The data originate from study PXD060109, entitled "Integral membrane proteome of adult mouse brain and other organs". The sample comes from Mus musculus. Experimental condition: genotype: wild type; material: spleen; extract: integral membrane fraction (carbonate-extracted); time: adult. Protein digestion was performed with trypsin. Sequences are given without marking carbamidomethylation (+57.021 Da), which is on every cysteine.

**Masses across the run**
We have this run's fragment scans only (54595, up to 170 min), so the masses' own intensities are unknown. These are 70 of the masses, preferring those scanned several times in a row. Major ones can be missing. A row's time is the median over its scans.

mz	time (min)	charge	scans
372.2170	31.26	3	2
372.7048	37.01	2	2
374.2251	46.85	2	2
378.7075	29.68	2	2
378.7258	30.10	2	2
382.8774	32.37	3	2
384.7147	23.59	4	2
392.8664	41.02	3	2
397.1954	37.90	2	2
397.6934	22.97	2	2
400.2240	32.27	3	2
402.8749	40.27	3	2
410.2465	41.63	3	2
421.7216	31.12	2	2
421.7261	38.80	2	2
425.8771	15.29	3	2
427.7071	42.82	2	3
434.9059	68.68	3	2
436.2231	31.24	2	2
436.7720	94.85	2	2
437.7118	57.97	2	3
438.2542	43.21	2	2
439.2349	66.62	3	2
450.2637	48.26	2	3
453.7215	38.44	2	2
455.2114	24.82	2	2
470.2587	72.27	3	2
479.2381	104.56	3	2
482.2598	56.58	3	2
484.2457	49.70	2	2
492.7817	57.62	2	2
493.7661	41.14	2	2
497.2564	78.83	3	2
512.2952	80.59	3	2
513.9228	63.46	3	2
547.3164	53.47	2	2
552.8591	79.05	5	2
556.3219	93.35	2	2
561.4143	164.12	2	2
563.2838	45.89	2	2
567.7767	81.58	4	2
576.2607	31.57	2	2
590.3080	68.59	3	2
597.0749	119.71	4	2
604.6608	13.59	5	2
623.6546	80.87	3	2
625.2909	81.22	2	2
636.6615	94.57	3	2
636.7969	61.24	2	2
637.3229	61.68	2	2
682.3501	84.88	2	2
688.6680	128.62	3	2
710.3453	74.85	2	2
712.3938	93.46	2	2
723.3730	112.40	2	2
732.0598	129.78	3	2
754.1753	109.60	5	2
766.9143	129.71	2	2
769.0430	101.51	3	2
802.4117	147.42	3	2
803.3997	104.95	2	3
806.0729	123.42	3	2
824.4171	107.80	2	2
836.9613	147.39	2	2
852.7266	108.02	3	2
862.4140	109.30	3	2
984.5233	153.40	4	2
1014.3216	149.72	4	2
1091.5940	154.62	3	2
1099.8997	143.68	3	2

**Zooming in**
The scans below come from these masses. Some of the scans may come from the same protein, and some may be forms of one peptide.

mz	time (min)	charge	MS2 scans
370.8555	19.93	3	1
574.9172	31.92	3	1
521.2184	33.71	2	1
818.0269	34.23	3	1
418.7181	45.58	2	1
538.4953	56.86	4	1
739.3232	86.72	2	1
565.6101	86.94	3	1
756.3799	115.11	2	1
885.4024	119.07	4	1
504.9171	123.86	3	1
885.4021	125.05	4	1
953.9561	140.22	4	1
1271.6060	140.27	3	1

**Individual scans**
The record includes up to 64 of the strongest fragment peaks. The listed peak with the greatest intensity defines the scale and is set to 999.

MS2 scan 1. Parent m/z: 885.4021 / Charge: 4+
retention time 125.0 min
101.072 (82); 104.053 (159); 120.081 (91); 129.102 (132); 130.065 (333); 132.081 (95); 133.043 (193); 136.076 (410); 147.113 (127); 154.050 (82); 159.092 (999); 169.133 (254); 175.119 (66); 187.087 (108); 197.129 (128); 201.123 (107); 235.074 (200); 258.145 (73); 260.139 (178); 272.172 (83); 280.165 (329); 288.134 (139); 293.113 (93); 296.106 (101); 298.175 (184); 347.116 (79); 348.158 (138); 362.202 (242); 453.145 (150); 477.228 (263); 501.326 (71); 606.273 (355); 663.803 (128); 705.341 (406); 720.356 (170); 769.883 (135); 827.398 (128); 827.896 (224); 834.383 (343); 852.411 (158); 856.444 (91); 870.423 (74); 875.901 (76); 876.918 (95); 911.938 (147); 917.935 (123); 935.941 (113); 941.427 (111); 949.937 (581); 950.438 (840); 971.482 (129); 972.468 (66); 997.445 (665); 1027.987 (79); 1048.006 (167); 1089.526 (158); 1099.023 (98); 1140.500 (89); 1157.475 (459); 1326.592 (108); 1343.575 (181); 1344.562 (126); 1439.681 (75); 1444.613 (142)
Fragment assignments: 147.113 -> y1 +K, 362.202 -> y3 +SQ, 477.228 -> y4 +D, 606.273 -> y5 +E, 705.341 -> y6 +V, 834.383 -> y7 +E, 997.445 -> y8 +Y, 1157.475 -> y9 +C, 1343.575 -> y10 +W, 1444.613 -> y11 +T, 235.074 -> b2 +SM(ox), 348.158 -> b3 +L, 1326.592 -> b10, 663.803 -> b10 2+, 1439.681 -> b11 +I, 720.356 -> b11 2+, 769.883 -> b12 2+ +V, 827.398 -> b13 2+ +D, 949.937 -> b15 2+ +NM, 1048.006 -> b17 2+ +PV, 129.102 -> y1-H2O, 258.145 -> y2-NH3, 875.901 -> b14-NH3 2+, 941.427 -> b15-NH3 2+, 1089.526 -> b18-H2O 2+, 169.133 -> internal PV-CO, 197.129 -> internal PV, 201.123 -> internal VT, 260.139 -> internal TW-CO, 280.165 -> internal PVT-H2O, 288.134 -> internal TW, 293.113 -> internal YE, 298.175 -> internal PVT, 347.116 -> internal WC, 453.145 -> internal CYE, 101.072 -> Q immonium, 104.053 -> M immonium, 133.043 -> C(cam) immonium, 136.076 -> Y immonium, 159.092 -> W immonium, 827.896 -> b13 2+ 13C, 950.438 -> b15 2+ 13C
Proposed sequence: SM(ox)LLNYQHHWIVDNMPVTWCYEVEDSQK
Certainty: 99%
Protein: Transmembrane 9 superfamily member 2 (Tm9sf2, P58021)

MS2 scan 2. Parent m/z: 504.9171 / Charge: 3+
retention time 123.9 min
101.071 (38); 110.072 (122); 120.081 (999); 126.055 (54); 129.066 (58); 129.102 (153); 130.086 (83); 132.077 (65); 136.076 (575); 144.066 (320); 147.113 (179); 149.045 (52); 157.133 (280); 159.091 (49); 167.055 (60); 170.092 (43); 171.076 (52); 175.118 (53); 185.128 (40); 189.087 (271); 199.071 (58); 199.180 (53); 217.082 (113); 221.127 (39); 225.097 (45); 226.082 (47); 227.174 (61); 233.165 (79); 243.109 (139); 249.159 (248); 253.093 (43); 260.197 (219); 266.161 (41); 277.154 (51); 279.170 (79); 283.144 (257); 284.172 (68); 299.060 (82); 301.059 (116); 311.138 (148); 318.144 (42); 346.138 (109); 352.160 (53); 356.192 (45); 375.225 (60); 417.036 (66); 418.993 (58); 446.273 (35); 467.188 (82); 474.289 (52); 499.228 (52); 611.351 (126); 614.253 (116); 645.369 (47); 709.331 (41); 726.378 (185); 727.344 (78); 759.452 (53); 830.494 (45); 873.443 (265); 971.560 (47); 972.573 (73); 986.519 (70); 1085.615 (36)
Fragment assignments: 147.113 -> y1 +K, 260.197 -> y2 +I, 375.225 -> y3 +D, 474.289 -> y4 +V, 611.351 -> y5 +H, 726.378 -> y6 +N(deam), 873.443 -> y7 +F, 217.082 -> b2 +DT, 129.102 -> y1-H2O, 130.086 -> y1-NH3, 199.071 -> b2-H2O, 346.138 -> b3-H2O, 189.087 -> a2, 225.097 -> internal N(deam)H-CO, 249.159 -> internal YI-CO, 253.093 -> internal N(deam)H, 277.154 -> internal YI, 283.144 -> internal FY-CO, 311.138 -> internal FY, 352.160 -> internal N(deam)HV, 467.188 -> internal N(deam)HVD, 499.228 -> internal FN(deam)HV, 110.072 -> H immonium, 120.081 -> F immonium, 136.076 -> Y immonium
Proposed sequence: DTFYIFN(deam)HVDIK
Certainty: 99%
Protein: Transmembrane 9 superfamily member 2 (Tm9sf2, P58021)

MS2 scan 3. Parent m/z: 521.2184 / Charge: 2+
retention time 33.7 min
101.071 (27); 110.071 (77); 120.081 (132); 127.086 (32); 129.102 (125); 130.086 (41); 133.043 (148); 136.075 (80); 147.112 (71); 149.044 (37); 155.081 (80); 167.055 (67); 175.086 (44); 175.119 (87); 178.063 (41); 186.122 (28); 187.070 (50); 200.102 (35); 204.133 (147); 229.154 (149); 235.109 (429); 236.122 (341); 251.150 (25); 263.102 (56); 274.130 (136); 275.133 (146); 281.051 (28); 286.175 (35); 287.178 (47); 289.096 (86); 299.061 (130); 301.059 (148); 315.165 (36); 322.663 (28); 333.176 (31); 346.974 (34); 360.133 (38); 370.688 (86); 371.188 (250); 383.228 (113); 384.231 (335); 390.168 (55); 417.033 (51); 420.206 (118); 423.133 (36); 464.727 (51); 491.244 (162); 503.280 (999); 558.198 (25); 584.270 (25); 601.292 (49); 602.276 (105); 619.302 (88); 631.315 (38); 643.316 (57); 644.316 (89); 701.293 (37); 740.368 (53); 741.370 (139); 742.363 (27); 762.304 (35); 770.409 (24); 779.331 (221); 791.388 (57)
Fragment assignments: 147.112 -> y1 +K, 204.133 -> y2 +G, 333.176 -> y3 +E, 420.206 -> y4 +S, 491.244 -> y5 +A, 619.302 -> y6 +Q, 779.331 -> y7 +C, 390.168 -> y7 2+, 263.102 -> b2 +DF, 423.133 -> b3 +C, 129.102 -> y1-H2O, 130.086 -> y1-NH3, 186.122 -> y2-H2O, 315.165 -> y3-H2O, 601.292 -> y6-H2O, 602.276 -> y6-NH3, 762.304 -> y7-NH3, 235.109 -> a2, 360.133 -> internal CQA, 101.071 -> Q immonium, 120.081 -> F immonium, 133.043 -> C(cam) immonium
Proposed sequence: DFCQASEGK
Certainty: 99%
Protein: Transmembrane 9 superfamily member 2 (Tm9sf2, P58021)

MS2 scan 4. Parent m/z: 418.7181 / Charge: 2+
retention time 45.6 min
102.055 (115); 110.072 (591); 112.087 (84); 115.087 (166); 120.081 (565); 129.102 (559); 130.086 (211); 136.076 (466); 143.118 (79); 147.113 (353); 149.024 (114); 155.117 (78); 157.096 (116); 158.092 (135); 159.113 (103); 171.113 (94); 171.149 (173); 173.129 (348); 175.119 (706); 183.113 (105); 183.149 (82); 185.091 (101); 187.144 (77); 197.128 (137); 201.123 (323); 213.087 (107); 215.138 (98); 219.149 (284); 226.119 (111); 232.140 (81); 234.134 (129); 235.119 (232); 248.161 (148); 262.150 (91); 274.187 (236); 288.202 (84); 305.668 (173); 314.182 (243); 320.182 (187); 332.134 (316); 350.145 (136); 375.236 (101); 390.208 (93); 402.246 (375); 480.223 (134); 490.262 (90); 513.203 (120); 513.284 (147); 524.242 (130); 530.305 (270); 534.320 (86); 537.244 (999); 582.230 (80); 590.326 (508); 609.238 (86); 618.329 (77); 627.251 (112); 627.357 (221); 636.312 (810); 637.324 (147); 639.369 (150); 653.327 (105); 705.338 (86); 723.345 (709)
Fragment assignments: 175.119 -> y1 +R, 480.223 -> y4 +SSM, 537.244 -> y5 +G, 636.312 -> y6 +V, 723.345 -> y7 +S, 201.123 -> b2 +LS, 158.092 -> y1-NH3, 705.338 -> y7-H2O, 183.113 -> b2-H2O, 173.129 -> a2, 112.087 -> R-NH3 immonium
Proposed sequence: LSVGSSMR
Certainty: 99%
Protein: Large neutral amino acids transporter small subunit 4 (Slc43a2, Q8CGA3)
Another precursor seems to contribute: HPDYNPQNIR/3 at m/z 418.54, with 235.119 -> b2, 288.202 -> y2, 350.145 -> b3, 402.246 -> y3, 530.305 -> y4, 627.251 -> b5, 627.357 -> y5

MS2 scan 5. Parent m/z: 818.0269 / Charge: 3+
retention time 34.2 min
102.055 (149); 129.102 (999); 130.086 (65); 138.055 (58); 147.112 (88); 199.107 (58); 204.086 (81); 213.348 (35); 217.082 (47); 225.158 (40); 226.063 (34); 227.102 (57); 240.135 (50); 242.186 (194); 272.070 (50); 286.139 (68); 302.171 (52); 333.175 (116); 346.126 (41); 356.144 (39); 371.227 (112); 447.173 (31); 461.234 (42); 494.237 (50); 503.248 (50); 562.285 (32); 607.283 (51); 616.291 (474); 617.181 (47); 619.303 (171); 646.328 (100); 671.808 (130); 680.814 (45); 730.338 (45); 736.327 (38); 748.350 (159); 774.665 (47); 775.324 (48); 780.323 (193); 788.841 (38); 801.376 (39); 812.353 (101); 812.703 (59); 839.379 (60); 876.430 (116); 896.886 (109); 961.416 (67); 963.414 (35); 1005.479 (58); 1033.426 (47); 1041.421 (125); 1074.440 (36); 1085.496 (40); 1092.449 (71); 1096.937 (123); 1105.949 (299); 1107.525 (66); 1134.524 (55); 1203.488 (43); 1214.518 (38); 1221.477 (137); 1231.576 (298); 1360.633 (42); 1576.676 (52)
Fragment assignments: 147.112 -> y1 +K, 333.175 -> y3 +GE, 461.234 -> y4 +Q, 562.285 -> y5 +T, 619.303 -> y6 +G, 748.350 -> y7 +E, 876.430 -> y8 +K, 1005.479 -> y9 +E, 503.248 -> y9 2+, 1134.524 -> y10 +E, 1231.576 -> y11 +P, 616.291 -> y11 2+, 1360.633 -> y12 +E, 680.814 -> y12 2+, 1576.676 -> y14 +SE, 788.841 -> y14 2+, 839.379 -> y15 2+ +T, 896.886 -> y16 2+ +D, 961.416 -> y17 2+ +E, 1041.421 -> y18 2+ +C, 1105.949 -> y19 2+ +E, 242.186 -> b2 +LK, 371.227 -> b3 +E, 775.324 -> b6 +CED, 963.414 -> b8 +TS, 1092.449 -> b9 +E, 1221.477 -> b10 +E, 129.102 -> y1-H2O, 130.086 -> y1-NH3, 730.338 -> y7-H2O, 494.237 -> y9-H2O 2+, 607.283 -> y11-H2O 2+, 671.808 -> y12-H2O 2+, 736.327 -> y13-H2O 2+, 780.323 -> y14-NH3 2+, 1096.937 -> y19-H2O 2+, 225.158 -> b2-NH3, 1074.440 -> b9-H2O, 1203.488 -> b10-H2O, 812.353 -> p-NH3 3+, 199.107 -> internal EP-CO, 217.082 -> internal DT, 227.102 -> internal EP, 346.126 -> internal EDT, 356.144 -> internal EEP, 447.173 -> internal TSEE, 102.055 -> E immonium
Proposed sequence: LKECEDTSEEPEEKEGTQGEK
Certainty: 99%
Protein: Large neutral amino acids transporter small subunit 4 (Slc43a2, Q8CGA3)

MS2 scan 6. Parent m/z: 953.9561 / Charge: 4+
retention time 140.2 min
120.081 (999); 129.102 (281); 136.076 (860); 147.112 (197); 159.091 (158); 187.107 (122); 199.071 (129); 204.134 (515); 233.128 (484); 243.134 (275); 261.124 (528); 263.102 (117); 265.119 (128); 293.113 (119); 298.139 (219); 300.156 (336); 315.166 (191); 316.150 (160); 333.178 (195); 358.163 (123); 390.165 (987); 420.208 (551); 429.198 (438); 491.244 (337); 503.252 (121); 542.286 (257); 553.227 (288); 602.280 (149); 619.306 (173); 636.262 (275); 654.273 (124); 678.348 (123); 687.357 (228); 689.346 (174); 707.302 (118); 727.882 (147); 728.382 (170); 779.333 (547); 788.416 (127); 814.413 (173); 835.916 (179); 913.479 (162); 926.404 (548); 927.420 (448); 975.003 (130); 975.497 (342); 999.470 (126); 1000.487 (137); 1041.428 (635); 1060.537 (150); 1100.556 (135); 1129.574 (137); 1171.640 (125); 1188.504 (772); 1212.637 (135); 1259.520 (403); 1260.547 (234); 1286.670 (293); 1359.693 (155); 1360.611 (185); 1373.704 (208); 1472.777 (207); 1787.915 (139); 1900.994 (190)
Relative to scan 3, the neutral mass is about 2771.37 Da heavier. The peaks in common include that scan's y1, y2, y3, y4, y5, y6, y7 and y7 2+.
Fragment assignments: 147.112 -> y1 +K, 204.134 -> y2 +G, 333.178 -> y3 +E, 420.208 -> y4 +S, 491.244 -> y5 +A, 619.306 -> y6 +Q, 779.333 -> y7 +C, 390.165 -> y7 2+, 926.404 -> y8 +F, 1041.428 -> y9 +D, 1188.504 -> y10 +F, 1259.520 -> y11 +A, 300.156 -> b3 +ADI, 429.198 -> b4 +E, 542.286 -> b5 +L, 689.346 -> b6 +F, 788.416 -> b7 +V, 1171.640 -> b10 +NRL, 1286.670 -> b11 +D, 1373.704 -> b12 +S, 687.357 -> b12 2+, 1472.777 -> b13 +V, 1787.915 -> b16 +ESV, 1900.994 -> b17 +L, 129.102 -> y1-H2O, 187.107 -> y2-NH3, 315.166 -> y3-H2O, 316.150 -> y3-NH3, 602.280 -> y6-NH3, 678.348 -> b12-H2O 2+, 727.882 -> b13-H2O 2+, 728.382 -> b13-NH3 2+, 835.916 -> b15-H2O 2+, 233.128 -> internal PY-CO, 243.134 -> internal IE, 261.124 -> internal PY, 263.102 -> internal FD, 265.119 -> internal YT, 293.113 -> internal YE, 503.252 -> internal LPYE, 553.227 -> internal PYEY, 654.273 -> internal PYEYT, 120.081 -> F immonium, 136.076 -> Y immonium
Proposed sequence: ADIELFVNRLDSVESVLPYEYTAFDFCQASEGK
Certainty: 99%
Protein: Transmembrane 9 superfamily member 2 (Tm9sf2, P58021)

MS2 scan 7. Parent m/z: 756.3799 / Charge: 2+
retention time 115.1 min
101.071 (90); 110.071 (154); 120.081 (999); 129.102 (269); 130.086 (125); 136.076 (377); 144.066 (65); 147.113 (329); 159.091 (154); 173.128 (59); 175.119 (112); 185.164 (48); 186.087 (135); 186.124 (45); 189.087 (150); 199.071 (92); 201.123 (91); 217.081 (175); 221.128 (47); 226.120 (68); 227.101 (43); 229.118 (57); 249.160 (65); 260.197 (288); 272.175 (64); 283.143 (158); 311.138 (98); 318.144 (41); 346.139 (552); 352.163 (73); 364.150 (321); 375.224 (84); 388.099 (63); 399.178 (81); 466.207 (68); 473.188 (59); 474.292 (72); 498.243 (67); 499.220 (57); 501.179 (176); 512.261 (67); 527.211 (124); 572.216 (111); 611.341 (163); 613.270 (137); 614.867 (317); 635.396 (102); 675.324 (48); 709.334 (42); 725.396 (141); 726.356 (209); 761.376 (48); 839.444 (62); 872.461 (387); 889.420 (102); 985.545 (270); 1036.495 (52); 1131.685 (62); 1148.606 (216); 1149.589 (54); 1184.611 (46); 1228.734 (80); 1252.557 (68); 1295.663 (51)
Against scan 2, this peptide measures about 0.98 Da lighter. The peaks in common include that scan's b2, y1, y2, y3 and y4. Shifted by that mass: scan 2's y6 to 725.396, y7 to 872.461.
Fragment assignments: 147.113 -> y1 +K, 260.197 -> y2 +I, 375.224 -> y3 +D, 474.292 -> y4 +V, 725.396 -> y6 +NH, 872.461 -> y7 +F, 985.545 -> y8 +I, 1148.606 -> y9 +Y, 1295.663 -> y10 +F, 217.081 -> b2 +DT, 364.150 -> b3 +F, 527.211 -> b4 +Y, 1252.557 -> b10, 129.102 -> y1-H2O, 130.086 -> y1-NH3, 199.071 -> b2-H2O, 346.139 -> b3-H2O, 189.087 -> a2, 499.220 -> a4, 201.123 -> internal DI-CO, 229.118 -> internal DI, 283.143 -> internal FY-CO, 311.138 -> internal FY, 352.163 -> internal HVD, 399.178 -> internal FNH, 466.207 -> internal NHVD, 498.243 -> internal FNHV, 512.261 -> internal IFNH, 110.071 -> H immonium, 120.081 -> F immonium, 136.076 -> Y immonium
Proposed sequence: DTFYIFNHVDIK
Certainty: 99%
Protein: Transmembrane 9 superfamily member 2 (Tm9sf2, P58021)

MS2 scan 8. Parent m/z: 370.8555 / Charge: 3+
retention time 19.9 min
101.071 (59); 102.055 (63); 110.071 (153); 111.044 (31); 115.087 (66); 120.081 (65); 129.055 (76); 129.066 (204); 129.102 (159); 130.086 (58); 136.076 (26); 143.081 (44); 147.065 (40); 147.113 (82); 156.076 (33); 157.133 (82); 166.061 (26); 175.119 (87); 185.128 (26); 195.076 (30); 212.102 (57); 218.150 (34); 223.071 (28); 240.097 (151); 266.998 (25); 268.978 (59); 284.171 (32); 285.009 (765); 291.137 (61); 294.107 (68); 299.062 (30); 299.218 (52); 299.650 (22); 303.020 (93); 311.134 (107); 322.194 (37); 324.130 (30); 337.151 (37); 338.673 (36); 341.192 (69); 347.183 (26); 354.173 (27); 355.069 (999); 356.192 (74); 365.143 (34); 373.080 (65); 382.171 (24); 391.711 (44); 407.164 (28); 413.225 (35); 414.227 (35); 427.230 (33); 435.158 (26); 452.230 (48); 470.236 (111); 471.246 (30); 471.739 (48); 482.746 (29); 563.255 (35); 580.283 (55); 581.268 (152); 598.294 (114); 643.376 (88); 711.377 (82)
Fragment assignments: 147.113 -> y1 +K, 284.171 -> y2 +H, 341.192 -> y3 +G, 470.236 -> y4 +E, 598.294 -> y5 +Q, 299.650 -> y5 2+, 711.377 -> y6 +L, 356.192 -> y6 2+, 391.711 -> y7 2+ +A, 427.230 -> y8 2+ +A, 129.102 -> y1-H2O, 130.086 -> y1-NH3, 580.283 -> y5-H2O, 581.268 -> y5-NH3, 291.137 -> y5-NH3 2+, 347.183 -> y6-H2O 2+, 482.746 -> y9-NH3 2+, 240.097 -> b2-H2O, 311.134 -> b3-H2O, 382.171 -> b4-H2O, 102.055 -> a1, 324.130 -> internal EGH, 101.071 -> Q immonium, 110.071 -> H immonium
Proposed sequence: EQAALQEGHK
Certainty: 99%
Protein: Large neutral amino acids transporter small subunit 4 (Slc43a2, Q8CGA3)

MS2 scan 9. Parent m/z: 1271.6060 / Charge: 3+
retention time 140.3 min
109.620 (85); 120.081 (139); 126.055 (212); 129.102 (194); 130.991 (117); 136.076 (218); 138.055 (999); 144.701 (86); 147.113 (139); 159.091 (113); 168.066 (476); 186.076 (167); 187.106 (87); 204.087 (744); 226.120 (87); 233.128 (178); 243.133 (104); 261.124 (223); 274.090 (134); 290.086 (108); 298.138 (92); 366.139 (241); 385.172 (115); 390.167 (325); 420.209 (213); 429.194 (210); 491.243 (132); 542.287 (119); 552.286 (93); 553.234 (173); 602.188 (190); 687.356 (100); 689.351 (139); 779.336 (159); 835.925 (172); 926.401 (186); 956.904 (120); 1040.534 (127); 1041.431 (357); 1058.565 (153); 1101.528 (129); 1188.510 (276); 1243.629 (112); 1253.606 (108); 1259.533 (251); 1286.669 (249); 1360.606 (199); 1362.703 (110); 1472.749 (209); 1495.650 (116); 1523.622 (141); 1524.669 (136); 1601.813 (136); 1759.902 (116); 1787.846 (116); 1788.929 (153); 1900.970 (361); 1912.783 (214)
Same neutral mass as scan 6, at another charge and at about the same time. Recurring here: scan 6's y4, y5, y7, y7 2+, y8, y9, y10 and y11.
Fragment assignments: 147.113 -> y1 +K, 420.209 -> y4 +SEG, 491.243 -> y5 +A, 779.336 -> y7 +CQ, 390.167 -> y7 2+, 926.401 -> y8 +F, 1041.431 -> y9 +D, 1188.510 -> y10 +F, 1259.533 -> y11 +A, 1360.606 -> y12 +T, 1523.622 -> y13 +Y, 1912.783 -> y16 +PYE, 956.904 -> y16 2+, 429.194 -> b4, 542.287 -> b5 +L, 689.351 -> b6 +F, 1058.565 -> b9 +VNR, 1286.669 -> b11 +LD, 687.356 -> b12 2+ +S, 1472.749 -> b13 +V, 1601.813 -> b14 +E, 1900.970 -> b17 +SVL, 129.102 -> y1-H2O, 187.106 -> y2-NH3, 1040.534 -> b9-H2O, 835.925 -> b15-H2O 2+, 233.128 -> internal PY-CO, 243.133 -> internal IE, 261.124 -> internal PY, 120.081 -> F immonium, 136.076 -> Y immonium
Proposed sequence: ADIELFVNRLDSVESVLPYEYTAFDFCQASEGK
Certainty: 99%
Protein: Transmembrane 9 superfamily member 2 (Tm9sf2, P58021)

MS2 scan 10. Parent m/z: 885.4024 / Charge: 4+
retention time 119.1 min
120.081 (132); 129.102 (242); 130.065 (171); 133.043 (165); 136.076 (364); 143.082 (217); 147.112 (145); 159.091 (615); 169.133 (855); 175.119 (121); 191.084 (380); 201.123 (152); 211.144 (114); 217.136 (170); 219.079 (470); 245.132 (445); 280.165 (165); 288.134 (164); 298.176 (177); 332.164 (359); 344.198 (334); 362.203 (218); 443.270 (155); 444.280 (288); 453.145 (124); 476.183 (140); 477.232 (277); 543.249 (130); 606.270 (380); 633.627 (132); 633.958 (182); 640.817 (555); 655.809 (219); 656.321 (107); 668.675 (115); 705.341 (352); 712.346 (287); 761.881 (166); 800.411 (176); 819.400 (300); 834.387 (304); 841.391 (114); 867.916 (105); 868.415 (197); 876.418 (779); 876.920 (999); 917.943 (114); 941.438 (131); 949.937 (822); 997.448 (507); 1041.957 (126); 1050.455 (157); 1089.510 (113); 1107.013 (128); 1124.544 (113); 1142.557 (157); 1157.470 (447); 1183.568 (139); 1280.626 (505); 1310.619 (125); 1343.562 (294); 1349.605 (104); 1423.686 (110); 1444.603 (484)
The same precursor as scan 1, but 6 min earlier. A modification may sit on another residue here, which would move the fragments between the two sites. The peaks in common include that scan's y4, y5, y6, y7, y8, y9, y10 and y11.
Fragment assignments: 147.112 -> y1 +K, 362.203 -> y3 +SQ, 477.232 -> y4 +D, 606.270 -> y5 +E, 705.341 -> y6 +V, 834.387 -> y7 +E, 997.448 -> y8 +Y, 1157.470 -> y9 +C, 1343.562 -> y10 +W, 1444.603 -> y11 +T, 219.079 -> b2 +SM, 332.164 -> b3 +L, 1124.544 -> b9, 1310.619 -> b10 +W, 655.809 -> b10 2+, 1423.686 -> b11 +I, 712.346 -> b11 2+, 761.881 -> b12 2+ +V, 819.400 -> b13 2+ +D, 876.418 -> b14 2+ +N, 949.937 -> b15 2+ +M(ox), 633.627 -> b15 3+, 129.102 -> y1-H2O, 344.198 -> y3-H2O, 867.916 -> b14-NH3 2+, 941.438 -> b15-NH3 2+, 1089.510 -> b18-H2O 2+, 191.084 -> a2, 201.123 -> internal VT, 217.136 -> internal ML-CO, 245.132 -> internal ML, 280.165 -> internal PVT-H2O, 288.134 -> internal TW, 298.176 -> internal PVT, 453.145 -> internal CYE, 476.183 -> internal VDNM(ox), 133.043 -> C(cam) immonium, 136.076 -> Y immonium, 159.091 -> W immonium, 633.958 -> b15 3+ 13C, 868.415 -> b14-NH3 2+ 13C, 876.920 -> b14 2+ 13C
Proposed sequence: SMLLNYQHHWIVDNM(ox)PVTWCYEVEDSQK
Certainty: 99%
Protein: Transmembrane 9 superfamily member 2 (Tm9sf2, P58021)

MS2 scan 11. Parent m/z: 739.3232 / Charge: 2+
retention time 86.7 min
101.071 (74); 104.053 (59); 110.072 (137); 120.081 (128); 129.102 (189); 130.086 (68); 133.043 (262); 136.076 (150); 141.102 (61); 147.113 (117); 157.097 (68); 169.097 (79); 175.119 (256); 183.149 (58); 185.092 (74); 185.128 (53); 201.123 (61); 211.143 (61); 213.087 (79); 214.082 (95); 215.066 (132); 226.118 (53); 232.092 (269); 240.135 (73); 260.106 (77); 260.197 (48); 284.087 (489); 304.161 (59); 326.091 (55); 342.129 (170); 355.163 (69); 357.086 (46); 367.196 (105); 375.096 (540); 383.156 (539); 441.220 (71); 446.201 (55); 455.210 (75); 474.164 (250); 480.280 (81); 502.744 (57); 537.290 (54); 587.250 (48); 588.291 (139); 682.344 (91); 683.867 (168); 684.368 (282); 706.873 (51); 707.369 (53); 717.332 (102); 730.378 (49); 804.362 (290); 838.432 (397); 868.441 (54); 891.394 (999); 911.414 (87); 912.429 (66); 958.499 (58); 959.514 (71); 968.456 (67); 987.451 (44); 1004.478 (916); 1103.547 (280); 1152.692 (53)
Fragment assignments: 175.119 -> y1 +R, 304.161 -> y2 +E, 441.220 -> y3 +H, 588.291 -> y4 +F, 717.332 -> y5 +E, 804.362 -> y6 +S, 891.394 -> y7 +S, 446.201 -> y7 2+, 1004.478 -> y8 +I, 502.744 -> y8 2+, 1103.547 -> y9 +V, 215.066 -> b2 +(fo)-DA, 375.096 -> b3 +C, 474.164 -> b4 +V, 587.250 -> b5 +I, 987.451 -> y8-NH3, 357.086 -> b3-H2O, 201.123 -> internal IS, 260.106 -> internal CV, 110.072 -> H immonium, 120.081 -> F immonium, 133.043 -> C(cam) immonium
Proposed sequence: (fo)-DACVISSEFHER
Certainty: 80%
Protein: Transmembrane 9 superfamily member 2 (Tm9sf2, P58021), if the peptide is right

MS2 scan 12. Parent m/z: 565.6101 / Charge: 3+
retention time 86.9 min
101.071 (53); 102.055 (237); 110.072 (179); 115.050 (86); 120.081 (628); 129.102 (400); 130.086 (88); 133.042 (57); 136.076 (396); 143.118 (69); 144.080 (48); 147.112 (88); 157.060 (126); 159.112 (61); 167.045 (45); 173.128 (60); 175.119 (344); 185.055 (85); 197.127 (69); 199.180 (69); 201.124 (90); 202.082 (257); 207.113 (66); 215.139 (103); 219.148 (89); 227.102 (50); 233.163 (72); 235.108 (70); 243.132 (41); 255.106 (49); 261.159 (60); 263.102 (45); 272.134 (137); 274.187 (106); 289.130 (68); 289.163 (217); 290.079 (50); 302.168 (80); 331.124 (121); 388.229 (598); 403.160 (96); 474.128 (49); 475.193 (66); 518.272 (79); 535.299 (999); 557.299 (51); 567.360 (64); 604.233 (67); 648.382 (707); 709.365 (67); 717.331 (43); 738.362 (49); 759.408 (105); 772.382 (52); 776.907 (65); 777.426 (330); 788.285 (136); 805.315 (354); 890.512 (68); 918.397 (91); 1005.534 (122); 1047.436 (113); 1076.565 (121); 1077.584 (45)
Fragment assignments: 175.119 -> y1 +R, 289.163 -> y2 +N, 388.229 -> y3 +V, 535.299 -> y4 +F, 648.382 -> y5 +L, 777.426 -> y6 +E, 890.512 -> y7 +I, 1005.534 -> y8 +D, 1076.565 -> y9 +A, 202.082 -> b2 +SN, 331.124 -> b3 +E, 805.315 -> b7, 403.160 -> b7 2+, 918.397 -> b8 +I, 1047.436 -> b9 +E, 272.134 -> y2-NH3, 518.272 -> y4-NH3, 759.408 -> y6-H2O, 738.362 -> y12-H2O 2+, 185.055 -> b2-NH3, 474.128 -> b4-NH3, 788.285 -> b7-NH3, 215.139 -> internal IE-CO, 233.163 -> internal LF-CO, 243.132 -> internal IE, 261.159 -> internal LF, 289.130 -> internal CK, 290.079 -> internal EC, 475.193 -> internal CKAD, 102.055 -> E immonium, 120.081 -> F immonium, 133.042 -> C(cam) immonium
Proposed sequence: SNECKADIELFVNR
Certainty: 99%
Protein: Transmembrane 9 superfamily member 2 (Tm9sf2, P58021)

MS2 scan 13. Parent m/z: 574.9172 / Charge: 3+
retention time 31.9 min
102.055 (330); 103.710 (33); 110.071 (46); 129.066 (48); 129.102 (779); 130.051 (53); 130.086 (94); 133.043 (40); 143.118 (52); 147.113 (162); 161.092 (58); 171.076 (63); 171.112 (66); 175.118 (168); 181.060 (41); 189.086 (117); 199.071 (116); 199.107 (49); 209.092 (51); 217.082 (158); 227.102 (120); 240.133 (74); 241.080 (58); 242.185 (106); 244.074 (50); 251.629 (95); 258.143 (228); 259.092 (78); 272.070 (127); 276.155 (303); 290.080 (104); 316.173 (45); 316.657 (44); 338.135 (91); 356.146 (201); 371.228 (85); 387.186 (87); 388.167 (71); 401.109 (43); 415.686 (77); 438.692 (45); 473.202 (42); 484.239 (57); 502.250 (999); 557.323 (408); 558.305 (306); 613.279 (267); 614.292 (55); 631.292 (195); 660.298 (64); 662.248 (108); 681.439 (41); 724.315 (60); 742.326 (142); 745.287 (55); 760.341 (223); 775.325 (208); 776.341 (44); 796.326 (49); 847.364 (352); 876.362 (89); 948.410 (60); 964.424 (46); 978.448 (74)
Relative to scan 5, the neutral mass is about 729.33 Da lighter. The peaks in common include scan 5's b2, b3, b6 and y1. Moved by the same mass, divided by the ion's charge: scan 5's y9 to 276.155 (y2 here), y11 to 502.250 (y4 here), y11 2+ to 251.629 (y4 2+ here), y12 to 631.292 (y5 here), y14 to 847.364 (y7 here).
Fragment assignments: 147.113 -> y1 +K, 276.155 -> y2 +E, 502.250 -> y4 +PE, 251.629 -> y4 2+, 631.292 -> y5 +E, 760.341 -> y6 +E, 847.364 -> y7 +S, 948.410 -> y8 +T, 242.185 -> b2 +LK, 371.228 -> b3 +E, 660.298 -> b5 +CE, 775.325 -> b6 +D, 388.167 -> b6 2+, 876.362 -> b7 +T, 438.692 -> b7 2+, 129.102 -> y1-H2O, 130.086 -> y1-NH3, 258.143 -> y2-H2O, 387.186 -> y3-H2O, 484.239 -> y4-H2O, 613.279 -> y5-H2O, 742.326 -> y6-H2O, 796.326 -> y13-H2O 2+, 473.202 -> b8-H2O 2+, 161.092 -> internal TS-CO, 171.076 -> internal TS-H2O, 189.086 -> internal TS, 199.071 -> internal DT-H2O, 199.107 -> internal EP-CO, 209.092 -> internal EP-H2O, 217.082 -> internal DT, 227.102 -> internal EP, 241.080 -> internal EE-H2O, 259.092 -> internal EE, 272.070 -> internal EC-H2O, 290.080 -> internal EC, 338.135 -> internal EEP-H2O, 356.146 -> internal EEP, 102.055 -> E immonium, 133.043 -> C(cam) immonium
Proposed sequence: LKECEDTSEEPEEK
Certainty: 99%
Protein: Large neutral amino acids transporter small subunit 4 (Slc43a2, Q8CGA3)

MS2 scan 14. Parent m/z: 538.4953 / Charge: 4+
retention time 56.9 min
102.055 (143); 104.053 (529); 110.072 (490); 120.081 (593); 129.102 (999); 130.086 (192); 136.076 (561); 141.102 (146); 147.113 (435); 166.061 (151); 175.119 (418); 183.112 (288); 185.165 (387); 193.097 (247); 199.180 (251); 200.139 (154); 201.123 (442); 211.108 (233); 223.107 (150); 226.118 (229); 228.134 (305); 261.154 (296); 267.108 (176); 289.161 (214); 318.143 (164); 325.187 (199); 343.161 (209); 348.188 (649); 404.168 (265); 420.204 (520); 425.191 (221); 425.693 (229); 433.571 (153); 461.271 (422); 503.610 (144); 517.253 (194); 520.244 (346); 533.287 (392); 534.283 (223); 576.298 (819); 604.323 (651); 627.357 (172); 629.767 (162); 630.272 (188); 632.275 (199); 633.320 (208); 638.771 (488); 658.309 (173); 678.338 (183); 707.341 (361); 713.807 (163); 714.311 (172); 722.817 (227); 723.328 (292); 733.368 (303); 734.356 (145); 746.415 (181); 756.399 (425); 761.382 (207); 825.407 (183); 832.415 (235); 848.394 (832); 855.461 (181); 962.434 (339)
Fragment assignments: 147.113 -> y1 +K, 261.154 -> y2 +N, 348.188 -> y3 +S, 461.271 -> y4 +I, 576.298 -> y5 +D, 707.341 -> y6 +M, 166.061 -> b1 +(fo)-H, 267.108 -> b2 +T, 404.168 -> b3 +H, 517.253 -> b4 +I, 632.275 -> b5 +D, 638.771 -> b11 2+, 722.817 -> b13 2+ +PA, 129.102 -> y1-H2O, 130.086 -> y1-NH3, 629.767 -> b11-H2O 2+, 713.807 -> b13-H2O 2+, 714.311 -> b13-NH3 2+, 226.118 -> internal GPA, 104.053 -> M immonium, 110.072 -> H immonium, 630.272 -> b11-H2O 2+ 13C
Proposed sequence: (fo)-HTHIDKPDCSGPAMDISNK
Certainty: 80%
Next best: HT(fo)HIDKPDCSGPAMDISNK - 5%
Same sequence; the site is what is uncertain.
Protein: Transmembrane 9 superfamily member 2 (Tm9sf2, P58021)

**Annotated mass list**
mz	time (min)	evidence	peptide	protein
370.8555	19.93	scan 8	EQAALQEGHK	Slc43a2
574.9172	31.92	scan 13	LKECEDTSEEPEEK	Slc43a2
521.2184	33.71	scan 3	DFCQASEGK	Tm9sf2
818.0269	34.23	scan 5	LKECEDTSEEPEEKEGTQGEK	Slc43a2
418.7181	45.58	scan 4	LSVGSSMR	Slc43a2
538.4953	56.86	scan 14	(fo)-HTHIDKPDCSGPAMDISNK (site uncertain)	Tm9sf2
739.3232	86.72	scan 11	(fo)-DACVISSEFHER (uncertain)	Tm9sf2, if the peptide is right
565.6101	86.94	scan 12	SNECKADIELFVNR	Tm9sf2
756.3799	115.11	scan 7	DTFYIFNHVDIK	Tm9sf2
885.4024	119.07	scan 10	SMLLNYQHHWIVDNM(ox)PVTWCYEVEDSQK	Tm9sf2
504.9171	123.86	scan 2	DTFYIFN(deam)HVDIK	Tm9sf2
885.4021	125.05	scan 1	SM(ox)LLNYQHHWIVDNMPVTWCYEVEDSQK	Tm9sf2
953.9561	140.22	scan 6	ADIELFVNRLDSVESVLPYEYTAFDFCQASEGK	Tm9sf2
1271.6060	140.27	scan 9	ADIELFVNRLDSVESVLPYEYTAFDFCQASEGK	Tm9sf2

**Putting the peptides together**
- Scans 1, 2, 3, 6, 7, 9, 10, 12 and 14: 6 peptides of Transmembrane 9 superfamily member 2 (Tm9sf2, P58021). These scans cover residues 52-89, 144-171, 203-214 and 241-259 of its 662 residues. Scan 11 may belong here too.
- Scans 4, 5, 8 and 13: 4 peptides of Large neutral amino acids transporter small subunit 4 (Slc43a2, Q8CGA3). These scans cover residues 273-280, 284-293 and 389-409 of its 568 residues.